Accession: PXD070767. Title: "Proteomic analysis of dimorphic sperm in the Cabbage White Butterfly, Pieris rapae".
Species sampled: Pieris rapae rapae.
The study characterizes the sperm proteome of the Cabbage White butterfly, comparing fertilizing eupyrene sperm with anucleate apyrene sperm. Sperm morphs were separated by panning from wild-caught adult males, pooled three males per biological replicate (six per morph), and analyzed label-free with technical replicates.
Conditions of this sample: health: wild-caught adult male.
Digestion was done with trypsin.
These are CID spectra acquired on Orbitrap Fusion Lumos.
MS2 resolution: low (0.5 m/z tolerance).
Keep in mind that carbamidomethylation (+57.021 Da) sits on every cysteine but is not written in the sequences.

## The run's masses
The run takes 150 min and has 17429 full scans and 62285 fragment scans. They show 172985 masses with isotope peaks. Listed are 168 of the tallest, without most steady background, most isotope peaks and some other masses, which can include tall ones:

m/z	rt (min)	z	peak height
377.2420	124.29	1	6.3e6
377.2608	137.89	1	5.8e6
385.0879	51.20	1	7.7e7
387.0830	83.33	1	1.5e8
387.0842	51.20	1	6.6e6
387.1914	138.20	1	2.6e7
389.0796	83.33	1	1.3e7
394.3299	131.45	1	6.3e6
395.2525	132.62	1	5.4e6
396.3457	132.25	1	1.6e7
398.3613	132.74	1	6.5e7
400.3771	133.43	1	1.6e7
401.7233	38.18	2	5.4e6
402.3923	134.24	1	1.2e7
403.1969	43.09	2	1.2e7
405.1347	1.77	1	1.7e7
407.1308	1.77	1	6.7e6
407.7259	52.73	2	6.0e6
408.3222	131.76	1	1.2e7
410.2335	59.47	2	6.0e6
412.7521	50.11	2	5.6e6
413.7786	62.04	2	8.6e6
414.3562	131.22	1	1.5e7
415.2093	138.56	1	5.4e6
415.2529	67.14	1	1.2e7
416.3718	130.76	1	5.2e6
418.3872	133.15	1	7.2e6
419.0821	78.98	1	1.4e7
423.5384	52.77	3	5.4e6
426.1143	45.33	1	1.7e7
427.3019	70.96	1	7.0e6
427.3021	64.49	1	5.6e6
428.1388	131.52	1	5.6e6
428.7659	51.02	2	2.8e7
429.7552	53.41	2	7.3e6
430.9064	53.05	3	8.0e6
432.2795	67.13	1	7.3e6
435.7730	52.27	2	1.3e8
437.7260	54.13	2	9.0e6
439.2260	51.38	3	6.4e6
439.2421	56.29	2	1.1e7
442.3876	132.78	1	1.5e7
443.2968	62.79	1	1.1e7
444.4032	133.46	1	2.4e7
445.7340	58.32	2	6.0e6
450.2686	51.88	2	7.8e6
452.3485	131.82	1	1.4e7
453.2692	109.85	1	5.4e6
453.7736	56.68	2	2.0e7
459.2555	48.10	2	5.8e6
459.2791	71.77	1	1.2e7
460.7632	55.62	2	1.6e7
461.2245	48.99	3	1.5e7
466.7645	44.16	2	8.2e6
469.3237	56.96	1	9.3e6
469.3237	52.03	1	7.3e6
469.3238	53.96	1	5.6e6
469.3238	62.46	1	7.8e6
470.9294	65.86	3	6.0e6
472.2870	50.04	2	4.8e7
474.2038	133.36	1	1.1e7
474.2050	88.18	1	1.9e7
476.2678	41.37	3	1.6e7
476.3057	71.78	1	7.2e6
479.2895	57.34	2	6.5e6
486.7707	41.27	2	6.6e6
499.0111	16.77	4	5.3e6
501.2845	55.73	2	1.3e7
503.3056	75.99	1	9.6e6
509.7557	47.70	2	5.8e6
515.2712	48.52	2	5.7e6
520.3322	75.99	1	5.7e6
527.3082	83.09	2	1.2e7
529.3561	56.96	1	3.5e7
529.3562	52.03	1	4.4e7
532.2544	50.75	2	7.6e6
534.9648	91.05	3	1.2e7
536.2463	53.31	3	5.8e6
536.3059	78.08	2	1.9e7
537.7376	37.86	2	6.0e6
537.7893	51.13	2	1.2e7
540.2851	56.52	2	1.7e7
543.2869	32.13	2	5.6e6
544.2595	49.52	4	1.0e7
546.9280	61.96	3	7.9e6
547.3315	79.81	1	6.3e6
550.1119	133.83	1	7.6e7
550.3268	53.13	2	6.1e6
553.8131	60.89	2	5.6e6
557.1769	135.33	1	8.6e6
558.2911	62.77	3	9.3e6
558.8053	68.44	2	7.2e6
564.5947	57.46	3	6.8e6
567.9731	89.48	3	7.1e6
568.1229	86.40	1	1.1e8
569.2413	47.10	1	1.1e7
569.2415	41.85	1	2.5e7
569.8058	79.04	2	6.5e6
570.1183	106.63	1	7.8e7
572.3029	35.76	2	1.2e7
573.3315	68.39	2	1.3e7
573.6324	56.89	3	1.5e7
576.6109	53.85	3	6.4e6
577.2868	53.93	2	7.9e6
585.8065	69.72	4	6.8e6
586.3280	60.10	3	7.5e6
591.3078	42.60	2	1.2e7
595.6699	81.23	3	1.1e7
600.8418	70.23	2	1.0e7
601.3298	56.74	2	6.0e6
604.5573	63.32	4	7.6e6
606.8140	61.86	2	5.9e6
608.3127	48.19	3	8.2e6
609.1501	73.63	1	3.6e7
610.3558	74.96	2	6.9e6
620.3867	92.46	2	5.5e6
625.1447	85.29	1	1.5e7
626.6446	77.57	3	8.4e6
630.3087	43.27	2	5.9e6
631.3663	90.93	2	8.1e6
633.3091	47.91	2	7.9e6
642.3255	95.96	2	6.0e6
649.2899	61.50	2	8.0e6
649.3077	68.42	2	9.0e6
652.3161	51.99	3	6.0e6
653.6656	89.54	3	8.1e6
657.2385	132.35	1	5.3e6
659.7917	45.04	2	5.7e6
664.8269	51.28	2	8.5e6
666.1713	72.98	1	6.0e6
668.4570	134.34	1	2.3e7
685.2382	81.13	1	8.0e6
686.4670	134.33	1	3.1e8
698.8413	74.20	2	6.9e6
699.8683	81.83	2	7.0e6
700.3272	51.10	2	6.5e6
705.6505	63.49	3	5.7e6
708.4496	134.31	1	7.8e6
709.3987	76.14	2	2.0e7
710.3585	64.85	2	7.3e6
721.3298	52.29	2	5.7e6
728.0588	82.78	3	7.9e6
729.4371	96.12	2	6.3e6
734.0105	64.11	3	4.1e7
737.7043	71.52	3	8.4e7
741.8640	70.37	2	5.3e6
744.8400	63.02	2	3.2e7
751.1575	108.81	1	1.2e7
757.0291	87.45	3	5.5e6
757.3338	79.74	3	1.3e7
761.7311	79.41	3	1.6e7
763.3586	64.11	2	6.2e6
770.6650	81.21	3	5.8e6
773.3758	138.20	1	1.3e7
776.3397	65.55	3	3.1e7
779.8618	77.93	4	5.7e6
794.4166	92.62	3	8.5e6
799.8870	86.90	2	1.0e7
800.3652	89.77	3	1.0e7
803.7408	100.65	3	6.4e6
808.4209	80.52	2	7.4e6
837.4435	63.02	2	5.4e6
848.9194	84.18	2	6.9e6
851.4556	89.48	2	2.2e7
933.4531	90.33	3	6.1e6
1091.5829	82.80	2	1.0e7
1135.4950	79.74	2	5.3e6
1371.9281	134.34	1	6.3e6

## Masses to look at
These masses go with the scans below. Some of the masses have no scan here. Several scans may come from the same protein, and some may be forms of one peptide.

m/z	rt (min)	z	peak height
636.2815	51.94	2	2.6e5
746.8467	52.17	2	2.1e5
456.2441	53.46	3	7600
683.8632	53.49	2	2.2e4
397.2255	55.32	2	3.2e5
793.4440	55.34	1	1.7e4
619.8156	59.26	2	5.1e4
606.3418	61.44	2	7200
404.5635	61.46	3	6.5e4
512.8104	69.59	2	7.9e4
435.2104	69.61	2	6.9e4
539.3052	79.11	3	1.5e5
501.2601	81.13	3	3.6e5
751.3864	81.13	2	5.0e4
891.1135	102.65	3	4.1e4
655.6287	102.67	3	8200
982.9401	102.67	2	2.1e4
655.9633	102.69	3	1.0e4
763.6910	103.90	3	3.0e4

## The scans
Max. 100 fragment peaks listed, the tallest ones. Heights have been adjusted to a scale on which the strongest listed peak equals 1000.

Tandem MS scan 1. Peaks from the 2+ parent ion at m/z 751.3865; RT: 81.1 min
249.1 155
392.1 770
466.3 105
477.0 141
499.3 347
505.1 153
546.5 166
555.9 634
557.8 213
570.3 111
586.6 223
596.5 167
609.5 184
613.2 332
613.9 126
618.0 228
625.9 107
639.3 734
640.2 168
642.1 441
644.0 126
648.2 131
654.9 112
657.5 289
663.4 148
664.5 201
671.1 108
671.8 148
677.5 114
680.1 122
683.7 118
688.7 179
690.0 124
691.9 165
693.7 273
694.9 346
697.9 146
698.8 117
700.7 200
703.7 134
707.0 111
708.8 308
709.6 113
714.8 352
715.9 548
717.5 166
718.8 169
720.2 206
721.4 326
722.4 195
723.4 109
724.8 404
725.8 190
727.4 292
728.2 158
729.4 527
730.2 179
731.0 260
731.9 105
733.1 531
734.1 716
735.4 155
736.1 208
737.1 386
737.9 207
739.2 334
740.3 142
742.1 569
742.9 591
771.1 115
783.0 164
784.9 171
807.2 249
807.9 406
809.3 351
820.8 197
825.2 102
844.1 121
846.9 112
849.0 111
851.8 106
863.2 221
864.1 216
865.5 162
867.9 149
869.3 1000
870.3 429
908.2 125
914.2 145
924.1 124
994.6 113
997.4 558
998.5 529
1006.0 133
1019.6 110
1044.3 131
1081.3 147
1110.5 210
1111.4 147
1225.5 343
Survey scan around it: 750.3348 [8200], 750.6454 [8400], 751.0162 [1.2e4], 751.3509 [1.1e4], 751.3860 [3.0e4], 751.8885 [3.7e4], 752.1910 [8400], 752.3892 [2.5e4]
Sequence: LYDLKDDFAVFR
Reliability: firm
Protein: Succinate dehydrogenase [ubiquinone] iron-sulfur subunit, mitochondrial (PIBRA_LOCUS11096, A0A9P0XHC4, Pieris brassicae)
Labelled peaks: 249.1 [a2]; 392.1 [b3]; 499.3 [y8++]; 505.1 [b4]; 555.9 [y9++]; 613.2 [y10++]; 639.3 [y5]; 640.2 [y5 isotope]; 694.9 [y11++]; 742.1 [precursor-H2O++]; 863.2 [b7]; 869.3 [y7]; 870.3 [y7 isotope]; 997.4 [y8]; 1110.5 [y9]; 1111.4 [y9 isotope]; 1225.5 [y10]

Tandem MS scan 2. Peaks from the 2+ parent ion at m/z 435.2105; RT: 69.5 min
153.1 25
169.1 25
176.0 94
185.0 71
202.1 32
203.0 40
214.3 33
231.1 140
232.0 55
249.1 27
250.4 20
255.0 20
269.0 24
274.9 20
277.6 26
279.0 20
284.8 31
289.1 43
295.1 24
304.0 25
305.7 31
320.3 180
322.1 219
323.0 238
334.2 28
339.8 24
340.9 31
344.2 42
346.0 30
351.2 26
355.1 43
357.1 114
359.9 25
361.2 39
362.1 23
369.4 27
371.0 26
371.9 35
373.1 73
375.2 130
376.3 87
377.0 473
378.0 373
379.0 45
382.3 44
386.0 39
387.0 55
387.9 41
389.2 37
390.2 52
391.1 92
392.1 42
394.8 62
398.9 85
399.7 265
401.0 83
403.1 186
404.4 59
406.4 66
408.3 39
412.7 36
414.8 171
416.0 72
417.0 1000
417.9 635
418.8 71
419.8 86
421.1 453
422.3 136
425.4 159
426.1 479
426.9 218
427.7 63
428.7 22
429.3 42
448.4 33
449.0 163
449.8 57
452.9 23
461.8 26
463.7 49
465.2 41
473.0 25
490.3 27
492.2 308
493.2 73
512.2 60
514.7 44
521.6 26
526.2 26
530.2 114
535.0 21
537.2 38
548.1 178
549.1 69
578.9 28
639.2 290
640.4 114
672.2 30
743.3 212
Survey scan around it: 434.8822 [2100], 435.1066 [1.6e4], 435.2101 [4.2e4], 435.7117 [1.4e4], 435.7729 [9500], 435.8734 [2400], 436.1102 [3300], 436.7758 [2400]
Sequence: DDFAVFR
Reliability: fair
Protein: Succinate dehydrogenase [ubiquinone] iron-sulfur subunit, mitochondrial (PIBRA_LOCUS11096, A0A9P0XHC4, Pieris brassicae), if the peptide is right
Labelled peaks: 203.0 [a2]; 231.1 [b2]; 320.3 [y5++]; 322.1 [y2]; 403.1 [y3-H2O]; 421.1 [y3]; 422.3 [y3 isotope]; 426.1 [precursor-H2O++]; 449.0 [b4]; 449.8 [b4 isotope]; 492.2 [y4]; 493.2 [y4 isotope]; 530.2 [b5-H2O]; 548.1 [b5]; 549.1 [b5 isotope]; 639.2 [y5]; 640.4 [y5 isotope]

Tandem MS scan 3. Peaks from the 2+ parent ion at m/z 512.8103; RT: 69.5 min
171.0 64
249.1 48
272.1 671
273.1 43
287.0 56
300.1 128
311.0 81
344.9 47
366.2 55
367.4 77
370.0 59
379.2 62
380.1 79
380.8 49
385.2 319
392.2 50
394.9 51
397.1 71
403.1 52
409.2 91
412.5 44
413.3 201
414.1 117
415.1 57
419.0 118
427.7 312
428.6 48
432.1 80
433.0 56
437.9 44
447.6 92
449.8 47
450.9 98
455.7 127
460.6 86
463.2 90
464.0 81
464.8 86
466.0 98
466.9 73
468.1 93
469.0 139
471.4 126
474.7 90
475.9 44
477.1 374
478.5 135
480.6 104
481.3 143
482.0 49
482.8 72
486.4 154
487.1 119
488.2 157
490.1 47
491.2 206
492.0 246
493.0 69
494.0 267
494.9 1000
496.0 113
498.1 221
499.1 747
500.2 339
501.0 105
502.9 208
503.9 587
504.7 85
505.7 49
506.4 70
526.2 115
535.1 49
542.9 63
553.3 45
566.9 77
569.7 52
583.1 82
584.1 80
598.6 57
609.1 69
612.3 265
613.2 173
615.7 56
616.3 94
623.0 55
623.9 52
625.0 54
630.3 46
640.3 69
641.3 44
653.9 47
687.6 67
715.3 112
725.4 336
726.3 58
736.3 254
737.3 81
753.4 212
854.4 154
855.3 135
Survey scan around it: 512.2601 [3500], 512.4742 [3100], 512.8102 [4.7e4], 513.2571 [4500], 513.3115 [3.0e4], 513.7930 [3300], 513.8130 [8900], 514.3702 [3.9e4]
Sequence: GLEIIPNLR
Reliability: firm
Protein: Uncharacterized protein (PMACD_LOCUS15036, A0A821XHV9, Pieris macdunnoughi)
Labelled peaks: 171.0 [b2]; 272.1 [a3]; 300.1 [b3]; 385.2 [y3-NH3 or a4]; 413.3 [b4]; 427.7 [y7++]; 499.1 [y4]; 500.2 [y4 isotope]; 503.9 [precursor-H2O++]; 526.2 [b5]; 612.3 [y5]; 725.4 [y6]; 726.3 [y6 isotope]; 854.4 [y7]

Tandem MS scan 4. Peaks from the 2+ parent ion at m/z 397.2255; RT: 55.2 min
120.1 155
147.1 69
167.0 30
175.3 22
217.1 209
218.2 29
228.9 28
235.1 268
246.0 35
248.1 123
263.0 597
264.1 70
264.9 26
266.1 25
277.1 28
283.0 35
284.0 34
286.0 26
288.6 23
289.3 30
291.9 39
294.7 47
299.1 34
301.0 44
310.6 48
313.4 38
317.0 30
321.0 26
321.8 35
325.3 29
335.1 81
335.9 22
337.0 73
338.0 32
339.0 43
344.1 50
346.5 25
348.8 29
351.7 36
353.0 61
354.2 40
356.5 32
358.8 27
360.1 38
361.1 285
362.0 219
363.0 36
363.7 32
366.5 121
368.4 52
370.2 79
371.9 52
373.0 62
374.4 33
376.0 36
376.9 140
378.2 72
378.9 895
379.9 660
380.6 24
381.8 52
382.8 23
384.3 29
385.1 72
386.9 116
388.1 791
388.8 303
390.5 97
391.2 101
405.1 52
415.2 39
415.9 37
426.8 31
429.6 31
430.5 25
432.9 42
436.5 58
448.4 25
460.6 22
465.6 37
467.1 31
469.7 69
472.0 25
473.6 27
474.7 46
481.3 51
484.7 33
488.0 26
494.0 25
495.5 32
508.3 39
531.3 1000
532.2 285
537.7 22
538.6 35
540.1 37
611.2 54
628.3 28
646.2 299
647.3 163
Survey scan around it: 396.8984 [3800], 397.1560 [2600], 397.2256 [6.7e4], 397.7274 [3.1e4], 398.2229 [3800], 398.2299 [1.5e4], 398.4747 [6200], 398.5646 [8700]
Sequence: FDGILTK
Reliability: firm
Protein: Succinate dehydrogenase [ubiquinone] iron-sulfur subunit, mitochondrial (PIBRA_LOCUS11096, A0A9P0XHC4, Pieris brassicae)
Labelled peaks: 147.1 [y1]; 235.1 [a2]; 248.1 [y2]; 263.0 [b2]; 361.1 [y3]; 388.1 [precursor-H2O++]; 415.2 [b4-H2O]; 531.3 [y5]; 532.2 [y5 isotope]; 628.3 [y6-H2O]; 646.2 [y6]; 647.3 [b6]

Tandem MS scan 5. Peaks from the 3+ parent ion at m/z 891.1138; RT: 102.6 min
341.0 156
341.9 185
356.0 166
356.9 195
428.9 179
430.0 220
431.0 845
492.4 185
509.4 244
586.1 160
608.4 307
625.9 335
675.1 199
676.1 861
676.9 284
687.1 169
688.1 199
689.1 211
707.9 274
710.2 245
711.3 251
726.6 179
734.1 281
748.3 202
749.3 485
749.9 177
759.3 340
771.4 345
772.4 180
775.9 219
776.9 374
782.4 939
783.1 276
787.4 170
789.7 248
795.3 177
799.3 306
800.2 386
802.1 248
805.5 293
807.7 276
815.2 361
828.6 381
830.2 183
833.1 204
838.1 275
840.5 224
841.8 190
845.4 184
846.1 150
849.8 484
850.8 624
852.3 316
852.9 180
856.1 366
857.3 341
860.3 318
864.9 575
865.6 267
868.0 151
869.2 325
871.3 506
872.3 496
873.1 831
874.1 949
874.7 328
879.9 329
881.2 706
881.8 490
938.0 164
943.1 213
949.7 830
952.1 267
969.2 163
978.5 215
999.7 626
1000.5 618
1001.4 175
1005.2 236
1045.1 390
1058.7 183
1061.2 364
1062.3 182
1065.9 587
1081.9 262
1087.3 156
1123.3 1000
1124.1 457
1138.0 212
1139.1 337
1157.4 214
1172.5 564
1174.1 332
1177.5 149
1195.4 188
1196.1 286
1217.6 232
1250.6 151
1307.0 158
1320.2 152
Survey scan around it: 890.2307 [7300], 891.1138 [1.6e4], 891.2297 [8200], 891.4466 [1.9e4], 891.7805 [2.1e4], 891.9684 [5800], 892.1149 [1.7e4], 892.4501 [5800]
Sequence: DLVVDMTHFFNGYDSIRPYLIR
Reliability: firm
Protein: Succinate dehydrogenase [ubiquinone] iron-sulfur subunit, mitochondrial (PIBRA_LOCUS11096, A0A9P0XHC4, Pieris brassicae)
Labelled peaks: 509.4 [y8++]; 689.1 [b12++]; 734.1 [y12++]; 749.3 [y18+++]; 782.4 [y19+++]; 807.7 [y13++]; 871.3 [b15++]; 881.2 [y14++]; 949.7 [y15++]; 1058.7 [b9]; 1065.9 [y17++]; 1123.3 [y18++]; 1172.5 [y19++]

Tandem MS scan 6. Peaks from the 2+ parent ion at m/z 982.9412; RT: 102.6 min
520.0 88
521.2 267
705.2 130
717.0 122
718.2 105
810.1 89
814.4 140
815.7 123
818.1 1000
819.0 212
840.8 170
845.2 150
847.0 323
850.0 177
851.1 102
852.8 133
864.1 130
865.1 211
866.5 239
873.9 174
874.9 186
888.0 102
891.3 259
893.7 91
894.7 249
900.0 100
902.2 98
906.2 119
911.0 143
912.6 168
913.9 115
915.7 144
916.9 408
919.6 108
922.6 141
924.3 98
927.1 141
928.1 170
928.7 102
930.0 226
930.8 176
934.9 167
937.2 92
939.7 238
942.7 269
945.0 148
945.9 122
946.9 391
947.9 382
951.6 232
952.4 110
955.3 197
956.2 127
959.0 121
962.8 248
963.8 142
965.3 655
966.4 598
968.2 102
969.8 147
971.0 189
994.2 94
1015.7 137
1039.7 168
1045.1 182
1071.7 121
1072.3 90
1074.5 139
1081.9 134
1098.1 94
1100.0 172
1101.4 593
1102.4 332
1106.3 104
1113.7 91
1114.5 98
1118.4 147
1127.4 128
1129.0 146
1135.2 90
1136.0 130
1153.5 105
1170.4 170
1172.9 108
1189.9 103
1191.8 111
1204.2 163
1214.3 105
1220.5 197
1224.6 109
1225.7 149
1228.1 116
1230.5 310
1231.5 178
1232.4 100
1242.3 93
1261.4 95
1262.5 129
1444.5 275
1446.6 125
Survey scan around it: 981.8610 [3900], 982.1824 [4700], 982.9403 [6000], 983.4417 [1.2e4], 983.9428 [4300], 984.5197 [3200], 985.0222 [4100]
Sequence: DTNPCFEPIWAICWR
Reliability: firm
Protein: Dynein axonemal intermediate chain 4 (PIBRA_LOCUS12883, A0A9P0XJW9, Pieris brassicae)
Labelled peaks: 521.2 [y3]; 705.2 [y5]; 818.1 [y12++]; 874.9 [y13++]; 891.3 [y6]; 1101.4 [y8]; 1102.4 [y8 isotope]; 1230.5 [y9]; 1231.5 [y9 isotope]; 1444.5 [b12]

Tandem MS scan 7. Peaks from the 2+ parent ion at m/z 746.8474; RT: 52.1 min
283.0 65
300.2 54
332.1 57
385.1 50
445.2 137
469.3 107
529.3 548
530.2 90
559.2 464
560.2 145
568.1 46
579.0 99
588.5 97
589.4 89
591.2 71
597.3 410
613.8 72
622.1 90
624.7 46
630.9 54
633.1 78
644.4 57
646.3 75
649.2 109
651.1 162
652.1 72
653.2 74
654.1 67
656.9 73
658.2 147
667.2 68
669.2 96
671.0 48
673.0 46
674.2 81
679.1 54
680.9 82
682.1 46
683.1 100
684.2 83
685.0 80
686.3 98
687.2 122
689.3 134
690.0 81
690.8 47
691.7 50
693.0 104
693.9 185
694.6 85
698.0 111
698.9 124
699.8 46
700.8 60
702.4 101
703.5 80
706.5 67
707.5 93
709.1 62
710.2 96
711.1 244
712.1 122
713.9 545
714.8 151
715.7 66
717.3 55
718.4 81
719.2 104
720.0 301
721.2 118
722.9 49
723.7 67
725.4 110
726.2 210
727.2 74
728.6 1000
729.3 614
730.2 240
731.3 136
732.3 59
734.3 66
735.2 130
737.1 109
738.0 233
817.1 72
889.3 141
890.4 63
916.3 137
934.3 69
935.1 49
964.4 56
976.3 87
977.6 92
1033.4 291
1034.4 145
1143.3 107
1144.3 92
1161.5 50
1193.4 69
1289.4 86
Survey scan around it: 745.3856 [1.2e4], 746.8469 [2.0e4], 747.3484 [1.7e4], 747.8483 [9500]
Sequence: EGICGSCAVNLQGK
Reliability: firm
Protein: Succinate dehydrogenase [ubiquinone] iron-sulfur subunit, mitochondrial (PIBRA_LOCUS11096, A0A9P0XHC4, Pieris brassicae)
Labelled peaks: 300.2 [b3]; 332.1 [y3]; 445.2 [y4]; 559.2 [y5]; 560.2 [y5 isotope]; 597.3 [y11++]; 658.2 [y6]; 729.3 [y7]; 730.2 [y7 isotope]; 738.0 [precursor-H2O++]; 817.1 [b8-H2O]; 889.3 [y8]; 890.4 [y8 isotope]; 916.3 [b9-H2O]; 934.3 [b9]; 935.1 [b9 isotope]; 976.3 [y9]; 1033.4 [y10]; 1034.4 [y10 isotope]; 1143.3 [b11-H2O]; 1161.5 [b11]; 1193.4 [y11]; 1289.4 [b12]

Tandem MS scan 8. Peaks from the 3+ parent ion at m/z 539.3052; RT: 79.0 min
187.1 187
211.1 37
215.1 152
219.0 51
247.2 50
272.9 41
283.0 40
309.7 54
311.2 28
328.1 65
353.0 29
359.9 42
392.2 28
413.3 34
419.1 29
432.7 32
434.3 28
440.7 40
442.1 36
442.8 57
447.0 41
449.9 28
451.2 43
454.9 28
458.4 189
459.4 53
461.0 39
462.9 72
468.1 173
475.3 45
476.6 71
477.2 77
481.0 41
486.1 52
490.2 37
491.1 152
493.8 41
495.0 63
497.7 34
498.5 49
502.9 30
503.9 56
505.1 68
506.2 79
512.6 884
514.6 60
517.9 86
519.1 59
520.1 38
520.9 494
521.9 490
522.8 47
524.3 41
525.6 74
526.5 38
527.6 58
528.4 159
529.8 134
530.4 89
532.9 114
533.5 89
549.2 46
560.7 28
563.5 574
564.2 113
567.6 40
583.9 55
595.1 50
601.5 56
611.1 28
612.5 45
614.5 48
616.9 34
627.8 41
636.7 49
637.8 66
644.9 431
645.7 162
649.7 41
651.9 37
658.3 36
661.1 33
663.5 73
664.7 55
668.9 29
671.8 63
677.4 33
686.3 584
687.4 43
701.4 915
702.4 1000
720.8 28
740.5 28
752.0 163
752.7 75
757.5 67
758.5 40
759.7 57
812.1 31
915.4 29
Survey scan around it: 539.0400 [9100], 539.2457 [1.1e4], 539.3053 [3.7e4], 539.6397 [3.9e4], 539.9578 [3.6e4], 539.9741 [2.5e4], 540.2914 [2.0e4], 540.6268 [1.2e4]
Sequence: ITIYPIPHMYVIR
Reliability: firm
Protein: Succinate dehydrogenase [ubiquinone] iron-sulfur subunit, mitochondrial (PIBRA_LOCUS11096, A0A9P0XHC4, Pieris brassicae)
Labelled peaks: 187.1 [a2]; 215.1 [b2]; 328.1 [b3]; 458.4 [y7++]; 468.1 [y11+++ or b8++]; 491.1 [b4]; 563.5 [y9++]; 644.9 [y10++]; 701.4 [b6 or y11++]; 752.0 [y12++]; 915.4 [y7]

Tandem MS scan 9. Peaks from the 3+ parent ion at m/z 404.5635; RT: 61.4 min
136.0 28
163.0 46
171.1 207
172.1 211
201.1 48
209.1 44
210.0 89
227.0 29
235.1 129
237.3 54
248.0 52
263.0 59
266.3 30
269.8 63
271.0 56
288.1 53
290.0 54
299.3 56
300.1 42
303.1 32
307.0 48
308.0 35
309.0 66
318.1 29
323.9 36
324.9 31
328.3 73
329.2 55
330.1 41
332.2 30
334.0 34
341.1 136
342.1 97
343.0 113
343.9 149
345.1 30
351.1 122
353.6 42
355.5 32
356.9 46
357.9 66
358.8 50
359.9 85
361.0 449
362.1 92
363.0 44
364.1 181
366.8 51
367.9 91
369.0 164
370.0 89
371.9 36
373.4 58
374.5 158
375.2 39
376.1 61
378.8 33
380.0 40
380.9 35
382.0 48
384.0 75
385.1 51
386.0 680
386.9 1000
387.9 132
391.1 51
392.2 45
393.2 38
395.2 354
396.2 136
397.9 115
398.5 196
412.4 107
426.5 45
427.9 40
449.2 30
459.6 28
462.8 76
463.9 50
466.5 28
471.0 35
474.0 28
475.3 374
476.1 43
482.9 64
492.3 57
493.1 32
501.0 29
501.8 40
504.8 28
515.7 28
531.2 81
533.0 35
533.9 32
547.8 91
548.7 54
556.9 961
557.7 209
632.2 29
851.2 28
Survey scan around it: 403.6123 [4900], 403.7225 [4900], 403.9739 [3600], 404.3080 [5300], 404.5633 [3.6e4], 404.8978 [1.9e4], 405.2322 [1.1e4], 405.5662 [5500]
Sequence: VYRFDGILTK
Reliability: firm
Protein: Succinate dehydrogenase [ubiquinone] iron-sulfur subunit, mitochondrial (PIBRA_LOCUS11096, A0A9P0XHC4, Pieris brassicae)
Labelled peaks: 136.0 [imm Y]; 210.0 [b3++]; 235.1 [a2]; 341.1 [b5++]; 361.0 [y3 or b6-H2O++]; 475.3 [y8++]; 531.2 [y5]; 547.8 [y9-H2O++]; 556.9 [y9++]

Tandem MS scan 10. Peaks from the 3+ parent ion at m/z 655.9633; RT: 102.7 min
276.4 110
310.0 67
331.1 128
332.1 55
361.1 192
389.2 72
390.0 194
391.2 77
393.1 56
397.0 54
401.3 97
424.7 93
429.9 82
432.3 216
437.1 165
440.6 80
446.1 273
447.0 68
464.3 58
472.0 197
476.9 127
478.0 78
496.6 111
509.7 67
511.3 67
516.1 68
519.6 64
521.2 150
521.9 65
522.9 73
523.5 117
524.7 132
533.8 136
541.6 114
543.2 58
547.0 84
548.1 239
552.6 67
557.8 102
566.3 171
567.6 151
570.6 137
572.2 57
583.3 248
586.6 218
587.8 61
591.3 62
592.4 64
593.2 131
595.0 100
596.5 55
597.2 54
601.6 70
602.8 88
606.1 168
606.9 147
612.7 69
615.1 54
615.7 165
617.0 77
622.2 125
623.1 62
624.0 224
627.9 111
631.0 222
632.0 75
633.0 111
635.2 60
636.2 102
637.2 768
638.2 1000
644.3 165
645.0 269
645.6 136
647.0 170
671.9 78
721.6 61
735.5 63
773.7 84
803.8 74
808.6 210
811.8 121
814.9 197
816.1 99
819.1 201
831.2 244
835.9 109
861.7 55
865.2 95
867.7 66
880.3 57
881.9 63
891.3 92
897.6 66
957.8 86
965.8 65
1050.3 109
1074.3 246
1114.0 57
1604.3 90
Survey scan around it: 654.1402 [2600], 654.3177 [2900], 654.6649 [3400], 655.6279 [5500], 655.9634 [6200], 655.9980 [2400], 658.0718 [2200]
Sequence: not identified

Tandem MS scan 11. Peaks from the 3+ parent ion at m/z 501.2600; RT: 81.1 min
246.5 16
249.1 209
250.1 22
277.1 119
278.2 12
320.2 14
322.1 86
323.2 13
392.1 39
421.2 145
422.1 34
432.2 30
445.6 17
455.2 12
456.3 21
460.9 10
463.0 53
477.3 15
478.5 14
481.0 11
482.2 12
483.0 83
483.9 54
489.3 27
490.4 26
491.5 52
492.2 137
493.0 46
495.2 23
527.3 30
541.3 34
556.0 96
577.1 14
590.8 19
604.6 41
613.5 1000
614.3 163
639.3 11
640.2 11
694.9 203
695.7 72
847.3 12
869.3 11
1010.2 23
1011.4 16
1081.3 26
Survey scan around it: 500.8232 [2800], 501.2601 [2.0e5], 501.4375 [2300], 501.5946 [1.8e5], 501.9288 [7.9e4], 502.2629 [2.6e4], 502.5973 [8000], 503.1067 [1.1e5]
Same neutral mass as scan 1, at another charge and at about the same time. Recurring here: that scan's b3, y7, y9++, y10++ and y11++.
Sequence: LYDLKDDFAVFR
Reliability: firm
Protein: Succinate dehydrogenase [ubiquinone] iron-sulfur subunit, mitochondrial (PIBRA_LOCUS11096, A0A9P0XHC4, Pieris brassicae)
Labelled peaks: 249.1 [a2]; 277.1 [b2]; 322.1 [y2]; 392.1 [b3]; 421.2 [y3]; 422.1 [y3 isotope]; 432.2 [b7++]; 492.2 [y4]; 493.0 [y4 isotope]; 495.2 [precursor-H2O+++]; 541.3 [b9++]; 556.0 [y9++]; 613.5 [y10++]; 694.9 [y11++]; 869.3 [y7]; 1010.2 [b8]; 1011.4 [b8 isotope]; 1081.3 [b9]

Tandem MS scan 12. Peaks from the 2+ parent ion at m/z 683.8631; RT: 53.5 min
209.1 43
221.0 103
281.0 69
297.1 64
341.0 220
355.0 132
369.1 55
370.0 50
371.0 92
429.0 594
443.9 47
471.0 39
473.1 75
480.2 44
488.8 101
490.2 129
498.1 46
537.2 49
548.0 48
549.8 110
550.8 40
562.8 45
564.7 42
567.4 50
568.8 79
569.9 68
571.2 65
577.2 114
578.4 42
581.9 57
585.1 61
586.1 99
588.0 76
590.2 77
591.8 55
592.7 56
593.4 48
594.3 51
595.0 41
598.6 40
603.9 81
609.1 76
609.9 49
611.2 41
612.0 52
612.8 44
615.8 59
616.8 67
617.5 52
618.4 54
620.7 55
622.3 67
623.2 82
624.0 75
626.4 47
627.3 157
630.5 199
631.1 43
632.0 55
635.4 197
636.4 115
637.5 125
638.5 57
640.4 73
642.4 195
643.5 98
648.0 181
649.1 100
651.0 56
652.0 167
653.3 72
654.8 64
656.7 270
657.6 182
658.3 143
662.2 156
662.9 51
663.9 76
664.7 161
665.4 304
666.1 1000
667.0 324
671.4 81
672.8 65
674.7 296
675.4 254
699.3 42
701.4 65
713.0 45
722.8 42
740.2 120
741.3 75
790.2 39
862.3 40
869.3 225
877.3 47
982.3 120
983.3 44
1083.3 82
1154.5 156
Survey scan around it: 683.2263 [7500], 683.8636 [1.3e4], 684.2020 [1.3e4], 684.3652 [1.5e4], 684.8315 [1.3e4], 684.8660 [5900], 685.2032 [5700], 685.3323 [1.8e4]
Sequence: VLATLEYSSQQK
Reliability: firm
Protein: Dynein axonemal intermediate chain 4 (PIBRA_LOCUS12883, A0A9P0XJW9, Pieris brassicae)
Labelled peaks: 473.1 [y4-NH3]; 480.2 [b5-H2O]; 490.2 [y4]; 577.2 [y5]; 578.4 [y5 isotope]; 627.3 [b6]; 674.7 [precursor-H2O++]; 740.2 [y6]; 741.3 [y6 isotope]; 869.3 [y7]; 877.3 [b8]; 982.3 [y8]; 983.3 [y8 isotope]; 1083.3 [y9]; 1154.5 [y10]

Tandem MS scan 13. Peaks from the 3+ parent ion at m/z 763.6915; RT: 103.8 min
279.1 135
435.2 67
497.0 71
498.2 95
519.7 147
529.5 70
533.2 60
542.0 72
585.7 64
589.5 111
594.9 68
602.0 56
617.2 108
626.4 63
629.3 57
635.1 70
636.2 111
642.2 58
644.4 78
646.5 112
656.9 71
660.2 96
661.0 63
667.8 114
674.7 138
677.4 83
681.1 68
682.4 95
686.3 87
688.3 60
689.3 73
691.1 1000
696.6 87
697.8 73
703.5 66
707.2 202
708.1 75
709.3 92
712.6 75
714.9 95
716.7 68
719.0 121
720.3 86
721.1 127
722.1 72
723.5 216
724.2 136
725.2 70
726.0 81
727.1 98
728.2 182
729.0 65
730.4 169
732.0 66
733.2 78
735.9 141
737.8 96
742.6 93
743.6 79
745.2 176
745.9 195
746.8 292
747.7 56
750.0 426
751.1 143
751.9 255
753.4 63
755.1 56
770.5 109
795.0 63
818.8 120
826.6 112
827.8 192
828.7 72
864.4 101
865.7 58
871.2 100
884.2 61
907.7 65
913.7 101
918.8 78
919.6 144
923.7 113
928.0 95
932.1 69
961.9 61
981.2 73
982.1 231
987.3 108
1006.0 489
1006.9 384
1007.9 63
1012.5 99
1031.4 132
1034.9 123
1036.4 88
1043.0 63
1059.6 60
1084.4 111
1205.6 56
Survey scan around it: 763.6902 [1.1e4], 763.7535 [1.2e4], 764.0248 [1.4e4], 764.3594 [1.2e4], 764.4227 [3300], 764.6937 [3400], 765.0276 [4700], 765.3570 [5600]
Sequence: DLVVDMTHFFNGYDSIRPY
Reliability: firm
Protein: Succinate dehydrogenase [ubiquinone] iron-sulfur subunit, mitochondrial (PIBRA_LOCUS11096, A0A9P0XHC4, Pieris brassicae)
Labelled peaks: 279.1 [y2]; 435.2 [y3]; 660.2 [b11++]; 770.5 [b13++]; 827.8 [b14++]; 928.0 [b16++]; 932.1 [y15++]; 1006.0 [b17++]; 1031.4 [y17++]; 1084.4 [y9]; 1205.6 [b10]

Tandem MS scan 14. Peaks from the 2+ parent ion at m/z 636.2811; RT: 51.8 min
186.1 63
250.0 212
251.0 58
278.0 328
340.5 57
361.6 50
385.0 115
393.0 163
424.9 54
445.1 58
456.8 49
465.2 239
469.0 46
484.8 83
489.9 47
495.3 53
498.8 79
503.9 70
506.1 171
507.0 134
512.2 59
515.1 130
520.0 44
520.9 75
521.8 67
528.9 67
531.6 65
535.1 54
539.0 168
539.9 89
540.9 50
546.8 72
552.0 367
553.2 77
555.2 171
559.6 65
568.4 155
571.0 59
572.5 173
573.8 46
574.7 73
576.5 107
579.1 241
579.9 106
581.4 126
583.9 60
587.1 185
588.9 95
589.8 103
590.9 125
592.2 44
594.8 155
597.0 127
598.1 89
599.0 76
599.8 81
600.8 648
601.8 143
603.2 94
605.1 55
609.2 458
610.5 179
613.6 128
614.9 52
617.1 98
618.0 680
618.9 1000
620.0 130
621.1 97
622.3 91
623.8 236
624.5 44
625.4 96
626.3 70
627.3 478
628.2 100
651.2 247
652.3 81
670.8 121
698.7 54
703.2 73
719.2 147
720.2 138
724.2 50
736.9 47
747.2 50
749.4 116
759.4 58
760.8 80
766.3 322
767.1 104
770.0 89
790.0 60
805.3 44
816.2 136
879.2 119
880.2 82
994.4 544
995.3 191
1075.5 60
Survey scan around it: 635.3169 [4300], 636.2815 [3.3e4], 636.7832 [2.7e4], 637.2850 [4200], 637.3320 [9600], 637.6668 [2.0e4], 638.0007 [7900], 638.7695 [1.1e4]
Sequence: NYDLDVSTCGK
Reliability: firm
Protein: a variant or close relative of Succinate dehydrogenase [ubiquinone] iron-sulfur subunit, mitochondrial (PIBRA_LOCUS11096, A0A9P0XHC4, Pieris brassicae)
Labelled peaks: 186.1 [y2-H2O]; 250.0 [a2]; 278.0 [b2]; 393.0 [b3]; 465.2 [y4]; 506.1 [b4]; 535.1 [y5-NH3]; 552.0 [y5]; 603.2 [b5-H2O]; 627.3 [precursor-H2O++]; 651.2 [y6]; 652.3 [y6 isotope]; 703.2 [b6-NH3]; 766.3 [y7]; 767.1 [y7 isotope]; 879.2 [y8]; 880.2 [y8 isotope]; 994.4 [y9]; 995.3 [y9 isotope]

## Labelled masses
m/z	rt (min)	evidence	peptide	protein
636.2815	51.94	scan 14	NYDLDVSTCGK	a variant or close relative of Succinate dehydrogenase [ubiquinone] iron-sulfur subunit, mitochondrial (A0A9P0XHC4)
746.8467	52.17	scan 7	EGICGSCAVNLQGK	Succinate dehydrogenase [ubiquinone] iron-sulfur subunit, mitochondrial (A0A9P0XHC4)
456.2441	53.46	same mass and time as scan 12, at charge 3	VLATLEYSSQQK	Dynein axonemal intermediate chain 4 (A0A9P0XJW9)
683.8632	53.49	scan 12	VLATLEYSSQQK	Dynein axonemal intermediate chain 4 (A0A9P0XJW9)
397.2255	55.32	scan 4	FDGILTK	Succinate dehydrogenase [ubiquinone] iron-sulfur subunit, mitochondrial (A0A9P0XHC4)
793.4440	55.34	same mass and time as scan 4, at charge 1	FDGILTK	Succinate dehydrogenase [ubiquinone] iron-sulfur subunit, mitochondrial (A0A9P0XHC4)
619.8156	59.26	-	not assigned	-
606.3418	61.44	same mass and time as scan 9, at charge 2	VYRFDGILTK	Succinate dehydrogenase [ubiquinone] iron-sulfur subunit, mitochondrial (A0A9P0XHC4)
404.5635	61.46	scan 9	VYRFDGILTK	Succinate dehydrogenase [ubiquinone] iron-sulfur subunit, mitochondrial (A0A9P0XHC4)
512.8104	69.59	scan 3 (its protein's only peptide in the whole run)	GLEIIPNLR	Uncharacterized protein (A0A821XHV9) (rests on one peptide)
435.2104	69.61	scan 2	DDFAVFR (uncertain)	Succinate dehydrogenase [ubiquinone] iron-sulfur subunit, mitochondrial (A0A9P0XHC4), if the peptide is right
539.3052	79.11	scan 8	ITIYPIPHMYVIR	Succinate dehydrogenase [ubiquinone] iron-sulfur subunit, mitochondrial (A0A9P0XHC4)
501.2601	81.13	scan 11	LYDLKDDFAVFR	Succinate dehydrogenase [ubiquinone] iron-sulfur subunit, mitochondrial (A0A9P0XHC4)
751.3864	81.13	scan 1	LYDLKDDFAVFR	Succinate dehydrogenase [ubiquinone] iron-sulfur subunit, mitochondrial (A0A9P0XHC4)
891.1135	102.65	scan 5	DLVVDMTHFFNGYDSIRPYLIR	Succinate dehydrogenase [ubiquinone] iron-sulfur subunit, mitochondrial (A0A9P0XHC4)
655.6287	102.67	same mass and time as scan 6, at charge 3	DTNPCFEPIWAICWR	Dynein axonemal intermediate chain 4 (A0A9P0XJW9)
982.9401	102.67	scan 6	DTNPCFEPIWAICWR	Dynein axonemal intermediate chain 4 (A0A9P0XJW9)
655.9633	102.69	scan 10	not assigned	-
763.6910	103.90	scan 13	DLVVDMTHFFNGYDSIRPY	Succinate dehydrogenase [ubiquinone] iron-sulfur subunit, mitochondrial (A0A9P0XHC4)

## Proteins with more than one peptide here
- Scans 1, 4, 5, 7, 8, 9, 11, 13 and 14: 8 peptides of Succinate dehydrogenase [ubiquinone] iron-sulfur subunit, mitochondrial (PIBRA_LOCUS11096, A0A9P0XHC4, Pieris brassicae) or of its close relatives. Scan 2 may belong here too.
- Scans 6 and 12: 2 peptides of Dynein axonemal intermediate chain 4 (PIBRA_LOCUS12883, A0A9P0XJW9, Pieris brassicae). These scans cover residues 308-319 and 448-462 of its 726 residues.